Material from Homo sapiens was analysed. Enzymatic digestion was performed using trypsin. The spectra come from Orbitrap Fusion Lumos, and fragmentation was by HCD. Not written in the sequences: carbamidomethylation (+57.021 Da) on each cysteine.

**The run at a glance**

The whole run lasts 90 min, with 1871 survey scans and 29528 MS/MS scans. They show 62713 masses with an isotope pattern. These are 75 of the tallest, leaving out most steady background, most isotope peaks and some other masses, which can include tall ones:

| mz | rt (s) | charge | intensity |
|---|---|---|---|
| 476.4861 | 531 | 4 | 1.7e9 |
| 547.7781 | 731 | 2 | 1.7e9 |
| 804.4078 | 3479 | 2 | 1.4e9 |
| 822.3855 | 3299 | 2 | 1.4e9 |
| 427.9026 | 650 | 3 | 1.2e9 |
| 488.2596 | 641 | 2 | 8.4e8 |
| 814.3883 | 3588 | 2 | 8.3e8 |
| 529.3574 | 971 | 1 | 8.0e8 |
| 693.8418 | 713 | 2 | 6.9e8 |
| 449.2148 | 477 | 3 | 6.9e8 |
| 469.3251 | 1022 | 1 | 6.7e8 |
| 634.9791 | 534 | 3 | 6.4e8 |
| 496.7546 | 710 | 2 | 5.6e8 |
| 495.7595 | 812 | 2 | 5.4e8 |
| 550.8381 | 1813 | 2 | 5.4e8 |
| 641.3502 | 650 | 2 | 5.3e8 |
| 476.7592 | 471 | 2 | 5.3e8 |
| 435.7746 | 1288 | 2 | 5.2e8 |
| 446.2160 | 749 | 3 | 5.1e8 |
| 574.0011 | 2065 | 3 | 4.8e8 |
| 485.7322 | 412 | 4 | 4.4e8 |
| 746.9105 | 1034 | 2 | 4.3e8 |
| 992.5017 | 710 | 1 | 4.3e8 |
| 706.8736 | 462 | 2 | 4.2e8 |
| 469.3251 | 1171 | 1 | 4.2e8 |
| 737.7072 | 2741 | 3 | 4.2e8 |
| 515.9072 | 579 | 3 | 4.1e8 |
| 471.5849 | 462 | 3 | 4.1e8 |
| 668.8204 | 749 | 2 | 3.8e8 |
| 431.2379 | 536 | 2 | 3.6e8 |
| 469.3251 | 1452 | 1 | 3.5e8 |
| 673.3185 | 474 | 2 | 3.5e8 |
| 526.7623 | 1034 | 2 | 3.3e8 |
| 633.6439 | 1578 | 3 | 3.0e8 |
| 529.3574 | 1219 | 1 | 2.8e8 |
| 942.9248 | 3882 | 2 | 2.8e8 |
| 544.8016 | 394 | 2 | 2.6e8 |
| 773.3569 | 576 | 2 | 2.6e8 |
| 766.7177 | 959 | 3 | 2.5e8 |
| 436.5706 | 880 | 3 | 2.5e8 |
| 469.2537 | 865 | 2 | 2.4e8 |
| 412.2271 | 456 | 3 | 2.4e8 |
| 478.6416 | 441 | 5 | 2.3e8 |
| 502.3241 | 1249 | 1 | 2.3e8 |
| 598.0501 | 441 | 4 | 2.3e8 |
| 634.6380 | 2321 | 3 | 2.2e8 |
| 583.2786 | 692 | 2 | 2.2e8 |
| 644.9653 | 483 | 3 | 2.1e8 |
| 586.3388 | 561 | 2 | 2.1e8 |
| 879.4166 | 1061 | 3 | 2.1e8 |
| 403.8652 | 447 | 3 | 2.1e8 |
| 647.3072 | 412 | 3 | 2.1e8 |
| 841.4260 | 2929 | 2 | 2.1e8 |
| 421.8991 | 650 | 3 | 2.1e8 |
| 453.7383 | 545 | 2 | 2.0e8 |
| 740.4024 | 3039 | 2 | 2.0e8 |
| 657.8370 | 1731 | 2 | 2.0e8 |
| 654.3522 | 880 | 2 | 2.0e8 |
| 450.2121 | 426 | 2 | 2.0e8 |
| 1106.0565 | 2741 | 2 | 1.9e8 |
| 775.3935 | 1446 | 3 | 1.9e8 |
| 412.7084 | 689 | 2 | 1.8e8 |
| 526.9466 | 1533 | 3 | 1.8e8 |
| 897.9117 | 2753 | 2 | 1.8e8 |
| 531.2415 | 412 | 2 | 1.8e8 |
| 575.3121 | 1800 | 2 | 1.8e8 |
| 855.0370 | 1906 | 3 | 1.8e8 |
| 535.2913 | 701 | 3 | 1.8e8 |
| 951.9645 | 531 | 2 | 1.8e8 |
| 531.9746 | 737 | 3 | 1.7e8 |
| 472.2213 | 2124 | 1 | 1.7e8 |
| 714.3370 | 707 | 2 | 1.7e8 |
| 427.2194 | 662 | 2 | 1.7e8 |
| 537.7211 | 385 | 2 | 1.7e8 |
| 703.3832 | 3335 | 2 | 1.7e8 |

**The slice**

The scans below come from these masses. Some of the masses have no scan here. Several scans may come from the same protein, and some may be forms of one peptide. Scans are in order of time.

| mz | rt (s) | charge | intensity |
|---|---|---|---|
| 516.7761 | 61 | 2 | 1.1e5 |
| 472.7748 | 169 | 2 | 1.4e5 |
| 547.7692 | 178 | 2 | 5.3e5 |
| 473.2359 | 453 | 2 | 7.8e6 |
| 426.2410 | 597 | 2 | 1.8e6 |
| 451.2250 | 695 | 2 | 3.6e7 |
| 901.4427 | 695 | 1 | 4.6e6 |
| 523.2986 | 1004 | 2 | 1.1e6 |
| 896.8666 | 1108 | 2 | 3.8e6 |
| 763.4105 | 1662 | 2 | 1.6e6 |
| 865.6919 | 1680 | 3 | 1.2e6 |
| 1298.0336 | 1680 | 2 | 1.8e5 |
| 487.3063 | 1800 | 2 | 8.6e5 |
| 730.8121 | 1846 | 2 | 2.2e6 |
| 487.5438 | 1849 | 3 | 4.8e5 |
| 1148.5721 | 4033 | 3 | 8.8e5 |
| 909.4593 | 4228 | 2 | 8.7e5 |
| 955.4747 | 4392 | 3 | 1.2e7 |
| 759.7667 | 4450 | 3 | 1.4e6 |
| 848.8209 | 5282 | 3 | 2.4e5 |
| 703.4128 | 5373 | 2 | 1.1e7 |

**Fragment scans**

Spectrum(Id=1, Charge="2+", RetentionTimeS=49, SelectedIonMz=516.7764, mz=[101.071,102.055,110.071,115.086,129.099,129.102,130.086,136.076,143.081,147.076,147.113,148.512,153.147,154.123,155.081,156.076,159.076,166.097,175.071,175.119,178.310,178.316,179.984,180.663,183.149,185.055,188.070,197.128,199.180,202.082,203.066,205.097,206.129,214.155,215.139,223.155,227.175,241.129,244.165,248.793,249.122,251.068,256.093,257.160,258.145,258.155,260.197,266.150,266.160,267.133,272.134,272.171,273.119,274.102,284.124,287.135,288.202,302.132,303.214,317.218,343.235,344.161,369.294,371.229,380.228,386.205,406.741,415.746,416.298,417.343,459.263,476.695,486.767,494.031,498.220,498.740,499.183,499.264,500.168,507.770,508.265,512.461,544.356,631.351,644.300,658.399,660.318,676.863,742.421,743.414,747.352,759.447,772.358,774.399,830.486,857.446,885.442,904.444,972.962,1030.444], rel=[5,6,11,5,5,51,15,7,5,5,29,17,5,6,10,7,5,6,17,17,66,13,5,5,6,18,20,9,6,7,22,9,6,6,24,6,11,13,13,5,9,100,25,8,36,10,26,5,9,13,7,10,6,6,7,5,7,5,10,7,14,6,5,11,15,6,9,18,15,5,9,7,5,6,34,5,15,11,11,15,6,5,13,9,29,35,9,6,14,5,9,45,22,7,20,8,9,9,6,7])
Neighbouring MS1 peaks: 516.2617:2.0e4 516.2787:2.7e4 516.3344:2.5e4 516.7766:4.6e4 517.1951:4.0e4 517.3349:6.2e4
Call: DSATNQIRK (prob. 0.99)
Fragment annotation: Q immonium at 101.071, y1-H2O+ at 129.102, y1-NH3+ at 130.086, y1+ at 147.113, a2+ at 175.071, b2-H2O+ at 185.055, b2+ at 203.066, b3-H2O+ at 256.093, b3+ at 274.102, int ATN at 287.135, y2+ at 303.214, y6++ at 380.228, y7-H2O++ at 406.741, y7++ at 415.746, y3+ at 416.298, y8++ at 459.263, precursor-H2O++ at 507.770, precursor-NH3++ at 508.265, y4+ at 544.356, y5+ at 658.399, y6-NH3+ at 742.421, y6+ at 759.447, y7+ at 830.486

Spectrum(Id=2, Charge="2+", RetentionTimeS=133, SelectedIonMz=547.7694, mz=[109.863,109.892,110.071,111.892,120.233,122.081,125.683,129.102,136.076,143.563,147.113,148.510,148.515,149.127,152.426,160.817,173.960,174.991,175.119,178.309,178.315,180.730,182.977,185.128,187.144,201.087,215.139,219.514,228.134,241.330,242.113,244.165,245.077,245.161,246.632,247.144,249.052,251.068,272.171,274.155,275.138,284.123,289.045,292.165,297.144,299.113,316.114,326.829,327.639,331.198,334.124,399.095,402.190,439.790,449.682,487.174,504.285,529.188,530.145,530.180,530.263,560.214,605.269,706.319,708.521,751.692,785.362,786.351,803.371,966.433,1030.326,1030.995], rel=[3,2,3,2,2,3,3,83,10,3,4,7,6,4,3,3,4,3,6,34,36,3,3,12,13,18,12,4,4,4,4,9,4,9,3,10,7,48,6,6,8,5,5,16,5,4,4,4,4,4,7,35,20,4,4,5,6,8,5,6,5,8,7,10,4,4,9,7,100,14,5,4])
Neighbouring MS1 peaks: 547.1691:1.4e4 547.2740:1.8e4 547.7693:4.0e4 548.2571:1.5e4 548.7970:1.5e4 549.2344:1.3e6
Call: KYPTCNSPK (prob. 0.99)
Fragment annotation: y1-H2O+ at 129.102, Y immonium at 136.076, y1+ at 147.113, y2+ at 244.165, b2-H2O+ at 274.155, b2-NH3+ at 275.138, b2+ at 292.165, y3+ at 331.198, y7++ at 402.190, int PTCNS at 560.214, y5+ at 605.269, y6+ at 706.319, y7-H2O+ at 785.362, y7-NH3+ at 786.351, y7+ at 803.371, y8+ at 966.433

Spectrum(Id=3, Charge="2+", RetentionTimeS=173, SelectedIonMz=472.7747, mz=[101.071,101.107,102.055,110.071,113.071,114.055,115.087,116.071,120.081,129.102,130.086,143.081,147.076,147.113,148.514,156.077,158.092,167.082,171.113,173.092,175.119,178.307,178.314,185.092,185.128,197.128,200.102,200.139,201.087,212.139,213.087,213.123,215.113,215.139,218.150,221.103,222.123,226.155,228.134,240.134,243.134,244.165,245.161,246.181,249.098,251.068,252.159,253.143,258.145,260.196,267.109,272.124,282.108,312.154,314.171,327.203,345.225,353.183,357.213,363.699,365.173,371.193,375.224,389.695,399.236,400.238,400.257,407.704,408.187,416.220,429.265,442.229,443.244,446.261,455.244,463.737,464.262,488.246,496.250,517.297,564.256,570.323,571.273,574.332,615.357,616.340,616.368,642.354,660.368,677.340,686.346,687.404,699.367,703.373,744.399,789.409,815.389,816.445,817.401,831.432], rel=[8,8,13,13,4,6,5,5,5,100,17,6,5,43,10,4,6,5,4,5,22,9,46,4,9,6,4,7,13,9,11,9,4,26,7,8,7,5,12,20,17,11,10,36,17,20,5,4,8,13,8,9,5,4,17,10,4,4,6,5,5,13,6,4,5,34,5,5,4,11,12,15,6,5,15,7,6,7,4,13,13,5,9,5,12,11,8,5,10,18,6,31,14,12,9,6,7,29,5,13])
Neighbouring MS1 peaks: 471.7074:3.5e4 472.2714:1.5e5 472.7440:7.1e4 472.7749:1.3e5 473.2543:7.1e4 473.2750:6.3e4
Call: KEAVAAEVK (prob. 0.99)
Fragment annotation: a1+ at 101.107, E immonium at 102.055, y1-H2O+ at 129.102, y1-NH3+ at 130.086, y1+ at 147.113, b2-H2O+ at 240.134, y2+ at 246.181, b2+ at 258.145, int AAE at 272.124, b3-NH3+ at 312.154, y3-H2O+ at 357.213, int EAVA at 371.193, y3+ at 375.224, y4+ at 446.261, precursor-NH3++ at 464.262, y5+ at 517.297, b6+ at 570.323, y6+ at 616.368, y7+ at 687.404, b7+ at 699.367, y8+ at 816.445

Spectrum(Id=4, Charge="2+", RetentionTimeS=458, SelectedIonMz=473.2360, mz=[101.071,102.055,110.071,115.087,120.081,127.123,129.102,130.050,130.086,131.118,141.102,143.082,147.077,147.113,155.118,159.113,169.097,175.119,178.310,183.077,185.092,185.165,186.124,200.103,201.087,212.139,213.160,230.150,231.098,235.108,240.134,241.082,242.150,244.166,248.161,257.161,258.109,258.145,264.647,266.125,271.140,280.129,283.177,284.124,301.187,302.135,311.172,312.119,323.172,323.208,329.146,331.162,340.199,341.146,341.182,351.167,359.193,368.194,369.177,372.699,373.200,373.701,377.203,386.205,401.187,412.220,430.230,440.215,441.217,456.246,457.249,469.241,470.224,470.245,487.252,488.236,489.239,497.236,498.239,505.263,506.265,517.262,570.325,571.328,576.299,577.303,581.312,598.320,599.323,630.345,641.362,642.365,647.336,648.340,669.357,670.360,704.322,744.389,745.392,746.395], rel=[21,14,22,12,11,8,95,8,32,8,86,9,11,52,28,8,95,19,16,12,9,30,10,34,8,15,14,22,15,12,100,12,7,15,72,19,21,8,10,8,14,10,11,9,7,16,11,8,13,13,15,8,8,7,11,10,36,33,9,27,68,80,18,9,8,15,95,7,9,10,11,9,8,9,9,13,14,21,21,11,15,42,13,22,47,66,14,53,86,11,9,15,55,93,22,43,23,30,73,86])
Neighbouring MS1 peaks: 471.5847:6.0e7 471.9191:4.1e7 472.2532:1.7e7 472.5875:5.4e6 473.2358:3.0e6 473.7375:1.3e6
Call: EAPRDETK (prob. 0.95)
Fragment annotation: a1+ at 102.055, y1-H2O+ at 129.102, y1-NH3+ at 130.086, y1+ at 147.113, b2-H2O+ at 183.077, b2+ at 201.087, y2-H2O+ at 230.150, y2+ at 248.161, b3-H2O+ at 280.129, b6-NH3++ at 341.146, y3-H2O+ at 359.193, y6++ at 373.200, y3+ at 377.203

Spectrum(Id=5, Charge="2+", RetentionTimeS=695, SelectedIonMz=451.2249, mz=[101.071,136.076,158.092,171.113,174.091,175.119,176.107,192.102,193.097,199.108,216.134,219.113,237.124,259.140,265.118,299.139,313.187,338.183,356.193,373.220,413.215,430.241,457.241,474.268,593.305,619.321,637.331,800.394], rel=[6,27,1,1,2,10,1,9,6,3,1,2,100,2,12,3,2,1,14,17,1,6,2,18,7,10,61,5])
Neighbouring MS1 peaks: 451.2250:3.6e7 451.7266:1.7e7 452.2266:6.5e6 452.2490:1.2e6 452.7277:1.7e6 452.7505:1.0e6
Call: TYYTPTR (prob. 0.99)
Fragment annotation: Y immonium at 136.076, y1-NH3+ at 158.092, int TP-CO at 171.113, y1+ at 175.119, int TP at 199.108, a2+ at 237.124, y2-NH3+ at 259.140, b2+ at 265.118, y3-NH3+ at 356.193, y3+ at 373.220, y4-NH3+ at 457.241, y4+ at 474.268, y5-H2O+ at 619.321, y5+ at 637.331, y6+ at 800.394

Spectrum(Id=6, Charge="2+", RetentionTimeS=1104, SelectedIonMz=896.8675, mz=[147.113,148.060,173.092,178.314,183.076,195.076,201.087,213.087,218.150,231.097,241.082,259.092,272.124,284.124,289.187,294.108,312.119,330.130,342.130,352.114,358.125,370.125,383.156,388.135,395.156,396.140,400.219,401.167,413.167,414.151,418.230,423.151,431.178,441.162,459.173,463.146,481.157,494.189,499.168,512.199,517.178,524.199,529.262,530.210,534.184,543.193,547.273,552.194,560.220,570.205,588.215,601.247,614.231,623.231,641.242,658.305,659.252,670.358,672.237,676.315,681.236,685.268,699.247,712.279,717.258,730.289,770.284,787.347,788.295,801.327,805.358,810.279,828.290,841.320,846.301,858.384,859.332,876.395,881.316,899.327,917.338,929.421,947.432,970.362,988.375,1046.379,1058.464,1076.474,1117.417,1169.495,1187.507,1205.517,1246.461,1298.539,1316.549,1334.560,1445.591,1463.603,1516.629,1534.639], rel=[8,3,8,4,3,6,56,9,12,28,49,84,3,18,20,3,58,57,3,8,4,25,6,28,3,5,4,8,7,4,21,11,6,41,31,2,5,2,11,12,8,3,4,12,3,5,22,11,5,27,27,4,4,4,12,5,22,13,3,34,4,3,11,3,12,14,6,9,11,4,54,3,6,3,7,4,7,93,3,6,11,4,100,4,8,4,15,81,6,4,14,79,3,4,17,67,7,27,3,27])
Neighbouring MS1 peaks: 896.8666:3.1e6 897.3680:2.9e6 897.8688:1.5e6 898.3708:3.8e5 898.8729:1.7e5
Call: EEAEEEEAAEEEEAAK (prob. 0.99)
Fragment annotation: y1+ at 147.113, int EA-CO at 173.092, int EA-H2O at 183.076, int EA at 201.087, y2+ at 218.150, a2+ at 231.097, b2-H2O+ at 241.082, b2+ at 259.092, int EAA at 272.124, y3+ at 289.187, b3-H2O+ at 312.119, b3+ at 330.130, int EEE-H2O at 370.125, int EEE at 388.135, y4-H2O+ at 400.219, int EEAA at 401.167, y4+ at 418.230, a4+ at 431.178, b4-H2O+ at 441.162, b4+ at 459.173, int EEEE at 517.178, y5-H2O+ at 529.262, y5+ at 547.273, a5+ at 560.220, b5-H2O+ at 570.205, b5+ at 588.215, y6-H2O+ at 658.305, y6+ at 676.315, b6-H2O+ at 699.247, b6+ at 717.258, y7-H2O+ at 787.347, y7+ at 805.358, b7-H2O+ at 828.290, b7+ at 846.301, y8-H2O+ at 858.384, y8+ at 876.395, b8-H2O+ at 899.327, b8+ at 917.338, y9-H2O+ at 929.421, y9+ at 947.432, b9-H2O+ at 970.362, b9+ at 988.375, y10-H2O+ at 1058.464, y10+ at 1076.474, b10+ at 1117.417, y11-H2O+ at 1187.507, y11+ at 1205.517, b11+ at 1246.461, y12-H2O+ at 1316.549, y12+ at 1334.560, y13-H2O+ at 1445.591, y13+ at 1463.603, y14-H2O+ at 1516.629, y14+ at 1534.639

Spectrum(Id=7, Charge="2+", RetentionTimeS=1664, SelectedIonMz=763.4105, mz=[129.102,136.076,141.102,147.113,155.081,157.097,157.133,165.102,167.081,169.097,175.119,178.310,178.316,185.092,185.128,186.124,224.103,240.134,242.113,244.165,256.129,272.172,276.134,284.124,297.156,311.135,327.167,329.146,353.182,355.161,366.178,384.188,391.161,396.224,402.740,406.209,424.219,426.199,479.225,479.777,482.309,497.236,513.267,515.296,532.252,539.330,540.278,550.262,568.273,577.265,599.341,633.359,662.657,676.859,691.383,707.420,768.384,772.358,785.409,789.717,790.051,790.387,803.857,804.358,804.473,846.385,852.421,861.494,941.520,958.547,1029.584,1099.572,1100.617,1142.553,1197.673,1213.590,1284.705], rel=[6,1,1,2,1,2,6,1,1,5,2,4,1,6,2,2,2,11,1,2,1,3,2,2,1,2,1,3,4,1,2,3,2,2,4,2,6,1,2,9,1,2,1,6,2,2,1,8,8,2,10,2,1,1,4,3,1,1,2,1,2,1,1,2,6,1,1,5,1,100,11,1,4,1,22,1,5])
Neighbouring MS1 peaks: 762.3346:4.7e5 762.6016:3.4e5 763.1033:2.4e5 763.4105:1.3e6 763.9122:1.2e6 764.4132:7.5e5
Call: GSPSPAAPGPPAGPLPR (prob. 0.99)
Fragment annotation: int PA-CO at 141.102, int PG at 155.081, int SP-CO at 157.097, int SP-H2O at 167.081, int PA at 169.097, y1+ at 175.119, int SP at 185.092, b3-H2O+ at 224.103, int PAA at 240.134, b3+ at 242.113, int SPA at 256.129, y2+ at 272.172, int AAPG at 297.156, b4-H2O+ at 311.135, int SPAA at 327.167, b4+ at 329.146, int PSPA at 353.182, y8++ at 402.740, int PSPAA at 424.219, b5+ at 426.199, b6-H2O+ at 479.225, y10++ at 479.777, y4+ at 482.309, b6+ at 497.236, y11++ at 515.296, y5+ at 539.330, a7+ at 540.278, b7-H2O+ at 550.262, b7+ at 568.273, y13++ at 599.341, y15++ at 691.383, y7+ at 707.420, y8+ at 804.473, y9+ at 861.494, y10-NH3+ at 941.520, y10+ at 958.547, y11+ at 1029.584, y12+ at 1100.617, y13+ at 1197.673, y14+ at 1284.705

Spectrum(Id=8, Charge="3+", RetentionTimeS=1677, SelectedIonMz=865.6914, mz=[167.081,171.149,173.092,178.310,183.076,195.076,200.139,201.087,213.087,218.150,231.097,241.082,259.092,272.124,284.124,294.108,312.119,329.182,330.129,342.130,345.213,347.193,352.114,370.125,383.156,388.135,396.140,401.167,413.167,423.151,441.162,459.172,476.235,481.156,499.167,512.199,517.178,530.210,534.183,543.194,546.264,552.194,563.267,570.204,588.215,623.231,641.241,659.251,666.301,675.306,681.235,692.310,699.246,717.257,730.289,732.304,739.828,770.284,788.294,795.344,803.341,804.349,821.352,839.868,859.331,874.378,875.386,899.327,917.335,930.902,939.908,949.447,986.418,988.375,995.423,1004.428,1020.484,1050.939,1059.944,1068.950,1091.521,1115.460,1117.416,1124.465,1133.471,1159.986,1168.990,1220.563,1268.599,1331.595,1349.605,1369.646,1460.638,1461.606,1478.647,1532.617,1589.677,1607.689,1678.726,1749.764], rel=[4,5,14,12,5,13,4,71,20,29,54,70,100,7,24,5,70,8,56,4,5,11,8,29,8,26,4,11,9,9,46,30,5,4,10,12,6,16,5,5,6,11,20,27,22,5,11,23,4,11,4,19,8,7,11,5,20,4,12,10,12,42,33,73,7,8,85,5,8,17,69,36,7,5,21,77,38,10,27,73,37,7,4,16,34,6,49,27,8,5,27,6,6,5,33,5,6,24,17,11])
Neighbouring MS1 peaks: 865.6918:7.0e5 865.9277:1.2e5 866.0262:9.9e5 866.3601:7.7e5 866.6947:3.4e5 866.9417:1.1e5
Against scan 6, the neutral mass is about 802.33 Da heavier. The peaks in common include scan 6's b3+, b4+, b5+, b6+, b8+, b9+, b10+ and y2+. Shifted by that mass: scan 6's y1+ to 949.447 (y8+ here), y3+ to 1091.521 (y10+ here), y4+ to 1220.563 (y11+ here), y5+ to 1349.605 (y12+ here), y6+ to 1478.647 (y13+ here).
Call: EEAEEEEAAEEEEAAKEESEEAK (prob. 0.99)
Fragment annotation: int EA-CO at 173.092, int EA-H2O at 183.076, y2-H2O+ at 200.139, int EA at 201.087, y2+ at 218.150, a2+ at 231.097, b2-H2O+ at 241.082, b2+ at 259.092, int EAA at 272.124, b3-H2O+ at 312.119, y3-H2O+ at 329.182, b3+ at 330.129, y3+ at 347.193, int EEE-H2O at 370.125, int EEE at 388.135, int EEAA at 401.167, b4-H2O+ at 441.162, b4+ at 459.172, y4+ at 476.235, int EEEE at 517.178, y10++ at 546.264, y5+ at 563.267, b5-H2O+ at 570.204, b5+ at 588.215, y12-H2O++ at 666.301, y12++ at 675.306, y6+ at 692.310, b6-H2O+ at 699.246, b6+ at 717.257, y13++ at 739.828, y14-H2O++ at 795.344, y7-H2O+ at 803.341, y14++ at 804.349, y7+ at 821.352, y15++ at 839.868, y16++ at 875.386, b8-H2O+ at 899.327, b8+ at 917.335, y17-H2O++ at 930.902, y17++ at 939.908, y8+ at 949.447, b9+ at 988.375, y18-H2O++ at 995.423, y18++ at 1004.428, y9+ at 1020.484, y19-H2O++ at 1059.944, y19++ at 1068.950, y10+ at 1091.521, b10+ at 1117.416, y20-H2O++ at 1124.465, y20++ at 1133.471, y21-H2O++ at 1159.986, y21++ at 1168.990, y11+ at 1220.563, y12-H2O+ at 1331.595, y12+ at 1349.605, y13-H2O+ at 1460.638, y13+ at 1478.647, y14-H2O+ at 1589.677, y14+ at 1607.689, y15+ at 1678.726, y16+ at 1749.764

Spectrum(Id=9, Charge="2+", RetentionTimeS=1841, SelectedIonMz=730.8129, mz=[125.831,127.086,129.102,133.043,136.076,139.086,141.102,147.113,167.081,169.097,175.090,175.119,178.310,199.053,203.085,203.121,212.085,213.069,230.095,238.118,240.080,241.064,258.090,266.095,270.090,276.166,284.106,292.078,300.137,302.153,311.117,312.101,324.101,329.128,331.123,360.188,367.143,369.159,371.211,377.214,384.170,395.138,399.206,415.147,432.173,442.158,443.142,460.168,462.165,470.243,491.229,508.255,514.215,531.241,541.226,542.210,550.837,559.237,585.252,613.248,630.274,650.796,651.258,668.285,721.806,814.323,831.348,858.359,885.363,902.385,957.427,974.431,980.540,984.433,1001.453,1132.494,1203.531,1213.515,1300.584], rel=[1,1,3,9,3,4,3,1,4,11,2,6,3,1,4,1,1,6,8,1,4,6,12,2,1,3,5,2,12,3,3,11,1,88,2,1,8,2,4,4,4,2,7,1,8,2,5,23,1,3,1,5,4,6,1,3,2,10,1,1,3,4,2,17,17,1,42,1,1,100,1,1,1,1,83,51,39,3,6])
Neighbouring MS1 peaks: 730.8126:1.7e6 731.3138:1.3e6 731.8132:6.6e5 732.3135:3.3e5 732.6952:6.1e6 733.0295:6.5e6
Call: CPAMVAYCMTTR (prob. 0.99)
Fragment annotation: a1+ at 133.043, Y immonium at 136.076, int PA-CO at 141.102, int PA at 169.097, int AM-CO at 175.090, y1+ at 175.119, int AM at 203.085, a2+ at 230.095, b2-H2O+ at 240.080, b2+ at 258.090, y2+ at 276.166, int CM at 292.078, int PAM at 300.137, int AMV at 302.153, b3-H2O+ at 311.117, int YC at 324.101, b3+ at 329.128, y3-NH3+ at 360.188, y3+ at 377.214, int AYC at 395.138, int PAMV at 399.206, a4+ at 432.173, b4-H2O+ at 442.158, b4+ at 460.168, int PAMVA at 470.243, y4-NH3+ at 491.229, y4+ at 508.255, a5+ at 531.241, b5-H2O+ at 541.226, b5+ at 559.237, b6+ at 630.274, y11++ at 650.796, y5-NH3+ at 651.258, y5+ at 668.285, precursor-H2O++ at 721.806, y6-NH3+ at 814.323, y6+ at 831.348, y7-NH3+ at 885.363, y7+ at 902.385, y8-NH3+ at 984.433, y8+ at 1001.453, y9+ at 1132.494, y10+ at 1203.531, y11+ at 1300.584

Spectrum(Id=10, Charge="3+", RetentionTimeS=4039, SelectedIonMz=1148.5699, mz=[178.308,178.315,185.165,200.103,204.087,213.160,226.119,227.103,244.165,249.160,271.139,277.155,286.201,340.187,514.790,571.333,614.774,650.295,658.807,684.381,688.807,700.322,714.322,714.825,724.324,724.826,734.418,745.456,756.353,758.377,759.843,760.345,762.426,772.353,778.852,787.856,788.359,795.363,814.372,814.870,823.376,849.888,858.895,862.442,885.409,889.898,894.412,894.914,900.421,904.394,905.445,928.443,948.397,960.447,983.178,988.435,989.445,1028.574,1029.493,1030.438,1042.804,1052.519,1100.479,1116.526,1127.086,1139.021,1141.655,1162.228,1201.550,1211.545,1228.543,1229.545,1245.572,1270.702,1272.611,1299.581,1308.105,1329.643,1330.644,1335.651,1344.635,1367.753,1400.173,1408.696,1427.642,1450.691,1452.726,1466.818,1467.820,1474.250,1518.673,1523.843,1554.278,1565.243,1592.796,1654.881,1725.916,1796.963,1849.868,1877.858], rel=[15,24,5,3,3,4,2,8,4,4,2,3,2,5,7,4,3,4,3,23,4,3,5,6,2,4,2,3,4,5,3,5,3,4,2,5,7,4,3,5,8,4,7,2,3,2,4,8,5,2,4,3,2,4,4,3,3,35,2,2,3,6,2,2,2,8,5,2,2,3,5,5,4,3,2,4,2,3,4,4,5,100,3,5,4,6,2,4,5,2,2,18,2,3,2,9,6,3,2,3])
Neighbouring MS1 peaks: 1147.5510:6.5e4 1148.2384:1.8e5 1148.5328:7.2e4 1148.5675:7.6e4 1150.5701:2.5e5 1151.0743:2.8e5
Call: TPHCFLTDQGAAQFAAAMGVPEIPGEKLVTER selected as M+2 (prob. 0.98)
Fragment annotation: int LV-CO at 185.165, int AQ at 200.103, int LV at 213.160, int PE at 227.103, int AAQ at 271.139, int PEI at 340.187, y9++ at 514.790, y10++ at 571.333, b11++ at 614.774, b12++ at 650.295, y12++ at 684.381, b13++ at 714.322, b13++ iso1 at 714.825, y6+ at 745.456, b6+ at 756.353, y14++ at 762.426, b14-H2O++ at 778.852, b14++ at 787.856, b14++ iso1 at 788.359, b15-H2O++ at 814.372, b15-NH3++ at 814.870, b15++ at 823.376, b16-H2O++ at 849.888, b16++ at 858.895, b17-H2O++ at 885.409, b17++ at 894.412, b17++ iso1 at 894.914, b19++ at 988.435, y9+ at 1028.574, b9+ at 1100.479, y10+ at 1141.655, b11+ at 1228.543, b11+ iso1 at 1229.545, y11+ at 1270.702, b12+ at 1299.581, y12+ at 1367.753, b13+ at 1427.642, y13+ at 1466.818, y13+ iso1 at 1467.820, y14+ at 1523.843, y15+ at 1654.881, y16+ at 1725.916, y17+ at 1796.963

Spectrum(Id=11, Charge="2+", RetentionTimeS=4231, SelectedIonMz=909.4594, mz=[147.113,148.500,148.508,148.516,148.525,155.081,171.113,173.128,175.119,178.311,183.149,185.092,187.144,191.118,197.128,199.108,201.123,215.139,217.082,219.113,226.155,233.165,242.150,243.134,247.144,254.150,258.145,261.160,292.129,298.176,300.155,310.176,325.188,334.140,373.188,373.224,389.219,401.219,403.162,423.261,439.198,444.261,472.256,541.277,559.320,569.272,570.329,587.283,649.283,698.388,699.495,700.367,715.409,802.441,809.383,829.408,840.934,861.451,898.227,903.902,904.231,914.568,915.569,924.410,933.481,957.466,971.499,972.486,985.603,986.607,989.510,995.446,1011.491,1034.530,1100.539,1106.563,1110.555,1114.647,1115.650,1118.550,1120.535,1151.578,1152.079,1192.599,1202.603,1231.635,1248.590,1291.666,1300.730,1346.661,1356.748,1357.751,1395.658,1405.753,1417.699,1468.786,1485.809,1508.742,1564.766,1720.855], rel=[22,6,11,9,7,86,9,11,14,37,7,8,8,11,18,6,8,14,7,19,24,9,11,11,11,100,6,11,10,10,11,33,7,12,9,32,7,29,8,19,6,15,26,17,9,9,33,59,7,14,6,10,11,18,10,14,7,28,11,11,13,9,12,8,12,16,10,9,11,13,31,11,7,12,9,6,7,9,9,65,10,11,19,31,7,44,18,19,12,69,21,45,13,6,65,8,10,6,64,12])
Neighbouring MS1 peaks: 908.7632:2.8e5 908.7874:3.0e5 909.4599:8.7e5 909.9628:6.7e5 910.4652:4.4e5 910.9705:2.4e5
Call: PGVFADIEQYQFLYK (prob. 0.99)
Fragment annotation: y1+ at 147.113, b2+ at 155.081, int FA-CO at 191.118, int IE-CO at 215.139, int FA at 219.113, a3+ at 226.155, int FL-CO at 233.165, int IE at 243.134, int VF at 247.144, b3+ at 254.150, int FL at 261.160, int QY at 292.129, int ADI at 300.155, y2+ at 310.176, int FAD at 334.140, a4+ at 373.224, int QFL at 389.219, b4+ at 401.219, y3+ at 423.261, int YQF at 439.198, a5+ at 444.261, b5+ at 472.256, b6-H2O+ at 569.272, y4+ at 570.329, b6+ at 587.283, y5+ at 698.388, b7+ at 700.367, b8+ at 829.408, y6+ at 861.451, b9+ at 957.466, y7-NH3+ at 972.486, y7+ at 989.510, y8-H2O+ at 1100.539, y8+ at 1118.550, b10+ at 1120.535, y9+ at 1231.635, b11+ at 1248.590, y10+ at 1346.661, b12+ at 1395.658, y11+ at 1417.699, b13+ at 1508.742, y12+ at 1564.766, y14+ at 1720.855

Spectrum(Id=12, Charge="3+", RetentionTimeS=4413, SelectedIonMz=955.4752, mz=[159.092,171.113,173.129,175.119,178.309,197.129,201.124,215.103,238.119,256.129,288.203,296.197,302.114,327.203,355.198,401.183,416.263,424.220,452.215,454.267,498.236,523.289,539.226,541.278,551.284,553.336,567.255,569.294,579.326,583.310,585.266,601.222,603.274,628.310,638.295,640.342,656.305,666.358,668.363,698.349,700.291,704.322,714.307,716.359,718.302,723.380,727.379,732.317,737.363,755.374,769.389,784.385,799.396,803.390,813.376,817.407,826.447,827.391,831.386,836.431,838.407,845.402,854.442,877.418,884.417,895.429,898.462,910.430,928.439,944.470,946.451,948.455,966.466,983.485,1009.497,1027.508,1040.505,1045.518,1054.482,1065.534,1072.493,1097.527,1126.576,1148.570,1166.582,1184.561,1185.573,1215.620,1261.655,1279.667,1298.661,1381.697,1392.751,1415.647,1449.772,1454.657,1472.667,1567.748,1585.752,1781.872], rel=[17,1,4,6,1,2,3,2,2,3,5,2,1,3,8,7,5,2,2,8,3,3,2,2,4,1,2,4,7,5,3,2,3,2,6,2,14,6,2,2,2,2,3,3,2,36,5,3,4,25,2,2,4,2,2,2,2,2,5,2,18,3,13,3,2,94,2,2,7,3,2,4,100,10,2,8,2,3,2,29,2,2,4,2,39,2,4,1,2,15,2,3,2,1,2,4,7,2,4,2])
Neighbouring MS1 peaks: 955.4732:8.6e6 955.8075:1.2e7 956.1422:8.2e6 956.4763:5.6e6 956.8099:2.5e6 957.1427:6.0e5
Call: not identified

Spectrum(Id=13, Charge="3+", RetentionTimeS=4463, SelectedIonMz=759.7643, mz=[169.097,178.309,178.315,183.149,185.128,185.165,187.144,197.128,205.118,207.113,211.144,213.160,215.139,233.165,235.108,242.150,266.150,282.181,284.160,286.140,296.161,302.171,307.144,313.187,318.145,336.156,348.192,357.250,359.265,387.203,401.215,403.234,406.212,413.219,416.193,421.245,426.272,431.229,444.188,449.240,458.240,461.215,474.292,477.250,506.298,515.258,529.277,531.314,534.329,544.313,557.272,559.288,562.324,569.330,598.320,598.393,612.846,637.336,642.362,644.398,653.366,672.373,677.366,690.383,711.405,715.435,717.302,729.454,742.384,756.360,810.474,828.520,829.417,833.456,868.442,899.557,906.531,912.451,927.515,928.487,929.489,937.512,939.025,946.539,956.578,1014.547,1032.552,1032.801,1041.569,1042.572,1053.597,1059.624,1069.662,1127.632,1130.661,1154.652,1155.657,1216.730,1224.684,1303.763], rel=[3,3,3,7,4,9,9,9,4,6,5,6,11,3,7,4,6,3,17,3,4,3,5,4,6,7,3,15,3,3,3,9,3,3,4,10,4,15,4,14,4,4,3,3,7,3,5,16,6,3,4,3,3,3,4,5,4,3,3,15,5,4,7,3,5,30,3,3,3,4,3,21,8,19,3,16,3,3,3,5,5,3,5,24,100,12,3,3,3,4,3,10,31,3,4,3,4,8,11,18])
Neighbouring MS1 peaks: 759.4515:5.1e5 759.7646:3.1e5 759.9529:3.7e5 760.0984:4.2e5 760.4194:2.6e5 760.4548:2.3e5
Call: VISTPPTPIFPISDDVGAIPIK (prob. 0.90)
Fragment annotation: a2+ at 185.165, b2+ at 213.160, b3-H2O+ at 282.181, y3+ at 357.250, y6+ at 598.393, y12++ at 612.846, y16-NH3++ at 833.456, b9+ at 906.531, y9+ at 927.515, y18++ at 939.025, y10+ at 1014.547, b10+ at 1053.597, y11+ at 1127.632, y12+ at 1224.684
Looks chimeric with: LTSFIGAIAIGDLVK (2+), giving b2+ at 215.139, b3+ at 302.171, y3+ at 359.265, b4+ at 449.240, y4+ at 474.292, y5+ at 531.314, b5+ at 562.324, y6+ at 644.398, b7+ at 690.383, y7+ at 715.435, y8+ at 828.520, y9+ at 899.557, y10+ at 956.578, y11+ at 1069.662, y12+ at 1216.730, y13+ at 1303.763

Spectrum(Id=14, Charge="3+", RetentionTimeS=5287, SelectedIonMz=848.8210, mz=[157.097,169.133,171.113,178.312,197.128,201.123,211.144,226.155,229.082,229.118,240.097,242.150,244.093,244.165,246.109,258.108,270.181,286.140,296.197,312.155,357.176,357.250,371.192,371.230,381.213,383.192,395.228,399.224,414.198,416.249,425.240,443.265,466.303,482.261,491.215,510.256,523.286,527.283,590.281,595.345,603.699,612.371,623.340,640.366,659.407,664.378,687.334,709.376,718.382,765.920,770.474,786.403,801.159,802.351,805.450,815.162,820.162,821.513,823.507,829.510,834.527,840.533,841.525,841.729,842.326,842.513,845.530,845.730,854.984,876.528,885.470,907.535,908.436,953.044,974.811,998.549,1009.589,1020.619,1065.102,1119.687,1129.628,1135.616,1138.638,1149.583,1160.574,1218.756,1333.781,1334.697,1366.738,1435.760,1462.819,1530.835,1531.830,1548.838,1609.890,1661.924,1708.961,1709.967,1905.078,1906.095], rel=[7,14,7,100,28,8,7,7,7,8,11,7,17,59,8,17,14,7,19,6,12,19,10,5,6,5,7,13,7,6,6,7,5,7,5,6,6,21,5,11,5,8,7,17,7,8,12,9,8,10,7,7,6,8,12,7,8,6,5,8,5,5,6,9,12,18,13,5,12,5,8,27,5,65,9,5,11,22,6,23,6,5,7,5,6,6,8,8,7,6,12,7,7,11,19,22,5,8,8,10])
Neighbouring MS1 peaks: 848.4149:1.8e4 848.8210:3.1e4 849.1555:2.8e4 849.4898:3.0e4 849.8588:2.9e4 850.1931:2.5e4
Call: LGVEQLPVVFEDVVLHQATILPK (prob. 0.99)
Fragment annotation: b2+ at 171.113, y2-H2O+ at 226.155, y2+ at 244.165, b3+ at 270.181, int GVE at 286.140, int PVV at 296.197, int VEQ at 357.176, y3+ at 357.250, int EQL at 371.192, a4+ at 371.230, b4-H2O+ at 381.213, b4+ at 399.224, int GVEQ at 414.198, int PVVF at 443.265, int VFED at 491.215, b5-NH3+ at 510.256, b5+ at 527.283, a6+ at 612.371, b6-NH3+ at 623.340, b6+ at 640.366, int PVVFED at 687.334, y7+ at 770.474, y14++ at 805.450, y15++ at 854.984, y8+ at 907.535, y17++ at 953.044, y18++ at 1009.589, y9+ at 1020.619, y19-NH3++ at 1065.102, y10+ at 1119.687, y20-NH3++ at 1129.628, y11+ at 1218.756, y12+ at 1333.781, y13+ at 1462.819, y14+ at 1609.890, y15+ at 1708.961, y15+ iso1 at 1709.967, y17+ at 1905.078, y17+ iso1 at 1906.095

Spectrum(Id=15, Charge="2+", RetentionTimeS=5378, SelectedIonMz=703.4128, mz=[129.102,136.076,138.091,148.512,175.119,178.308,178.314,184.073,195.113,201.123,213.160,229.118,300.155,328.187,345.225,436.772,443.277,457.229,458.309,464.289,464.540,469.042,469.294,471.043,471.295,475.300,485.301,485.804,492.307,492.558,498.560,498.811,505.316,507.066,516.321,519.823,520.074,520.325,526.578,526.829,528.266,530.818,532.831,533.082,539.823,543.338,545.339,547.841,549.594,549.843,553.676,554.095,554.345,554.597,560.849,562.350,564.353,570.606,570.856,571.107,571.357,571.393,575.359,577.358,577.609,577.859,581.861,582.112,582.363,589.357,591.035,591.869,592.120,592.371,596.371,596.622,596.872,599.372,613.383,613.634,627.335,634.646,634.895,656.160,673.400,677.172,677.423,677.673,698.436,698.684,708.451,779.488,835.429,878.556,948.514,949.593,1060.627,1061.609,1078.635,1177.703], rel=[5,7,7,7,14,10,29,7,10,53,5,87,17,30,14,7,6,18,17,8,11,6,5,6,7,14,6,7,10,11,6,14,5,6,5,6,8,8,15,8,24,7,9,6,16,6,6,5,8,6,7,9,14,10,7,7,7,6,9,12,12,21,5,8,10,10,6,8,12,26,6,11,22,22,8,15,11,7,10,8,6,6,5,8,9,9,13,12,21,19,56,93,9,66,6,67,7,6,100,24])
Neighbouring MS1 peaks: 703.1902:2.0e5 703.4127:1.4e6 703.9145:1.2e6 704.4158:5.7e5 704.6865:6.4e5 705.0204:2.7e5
Call: DLVEAVAHILGIR (prob. 0.99)
Fragment annotation: y1+ at 175.119, a2+ at 201.123, int LV at 213.160, b2+ at 229.118, int VEA at 300.155, b3+ at 328.187, y3+ at 345.225, b4+ at 457.229, y4+ at 458.309, y9++ at 475.300, b5+ at 528.266, y10-H2O++ at 530.818, y10++ at 539.823, y5+ at 571.393, y11++ at 589.357, b6+ at 627.335, y6+ at 708.451, y7+ at 779.488, b8+ at 835.429, y8+ at 878.556, b9+ at 948.514, y9+ at 949.593, y10-H2O+ at 1060.627, b10+ at 1061.609, y10+ at 1078.635, y11+ at 1177.703

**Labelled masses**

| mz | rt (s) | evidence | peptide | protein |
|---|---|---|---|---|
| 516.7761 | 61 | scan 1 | DSATNQIRK | PTPRZ1 |
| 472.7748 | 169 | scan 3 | KEAVAAEVK | HMGN5 |
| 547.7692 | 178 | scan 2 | KYPTCNSPK | PTPRZ1 |
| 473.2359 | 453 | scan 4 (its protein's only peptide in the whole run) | EAPRDETK | MBD1 (rests on one peptide) |
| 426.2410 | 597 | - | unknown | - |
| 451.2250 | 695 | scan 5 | TYYTPTR | LYNX1 |
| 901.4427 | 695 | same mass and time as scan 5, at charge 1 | TYYTPTR | LYNX1 |
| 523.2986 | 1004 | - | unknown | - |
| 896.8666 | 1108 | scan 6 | EEAEEEEAAEEEEAAK | NEFL |
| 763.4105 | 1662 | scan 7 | GSPSPAAPGPPAGPLPR | CARMIL2 |
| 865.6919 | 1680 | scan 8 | EEAEEEEAAEEEEAAKEESEEAK | NEFL |
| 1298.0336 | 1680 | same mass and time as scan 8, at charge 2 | EEAEEEEAAEEEEAAKEESEEAK | NEFL |
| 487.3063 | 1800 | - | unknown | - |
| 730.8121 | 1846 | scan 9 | CPAMVAYCMTTR | LYNX1 |
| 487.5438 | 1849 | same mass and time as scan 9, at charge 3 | CPAMVAYCMTTR | LYNX1 |
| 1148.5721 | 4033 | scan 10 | TPHCFLTDQGAAQFAAAMGVPEIPGEKLVTER selected as M+2 | ASRGL1 |
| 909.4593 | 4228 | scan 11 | PGVFADIEQYQFLYK | PTPRZ1 |
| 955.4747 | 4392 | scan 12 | unknown | - |
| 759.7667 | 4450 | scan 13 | VISTPPTPIFPISDDVGAIPIK | PTPRZ1 |
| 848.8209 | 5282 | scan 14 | LGVEQLPVVFEDVVLHQATILPK | FASN |
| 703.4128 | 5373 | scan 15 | DLVEAVAHILGIR | FASN |

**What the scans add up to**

- Scans 1, 2, 11 and 13: 4 peptides of Receptor-type tyrosine-protein phosphatase zeta (PTPRZ1, P23471). These scans cover residues 52-60, 448-456, 1681-1702 and 2263-2277 of its 2315 residues.
- Scans 5 and 9: 2 peptides of Ly-6/neurotoxin-like protein 1 (LYNX1, P0DP58). These scans cover residues 39-57 of its 116 residues.
- Scans 6 and 8: 2 peptides of Neurofilament light polypeptide (NEFL, P07196). These scans cover residues 484-506 of its 543 residues.
- Scans 14 and 15: 2 peptides of Fatty acid synthase (FASN, P49327). These scans cover residues 905-927 and 2126-2138 of its 2511 residues.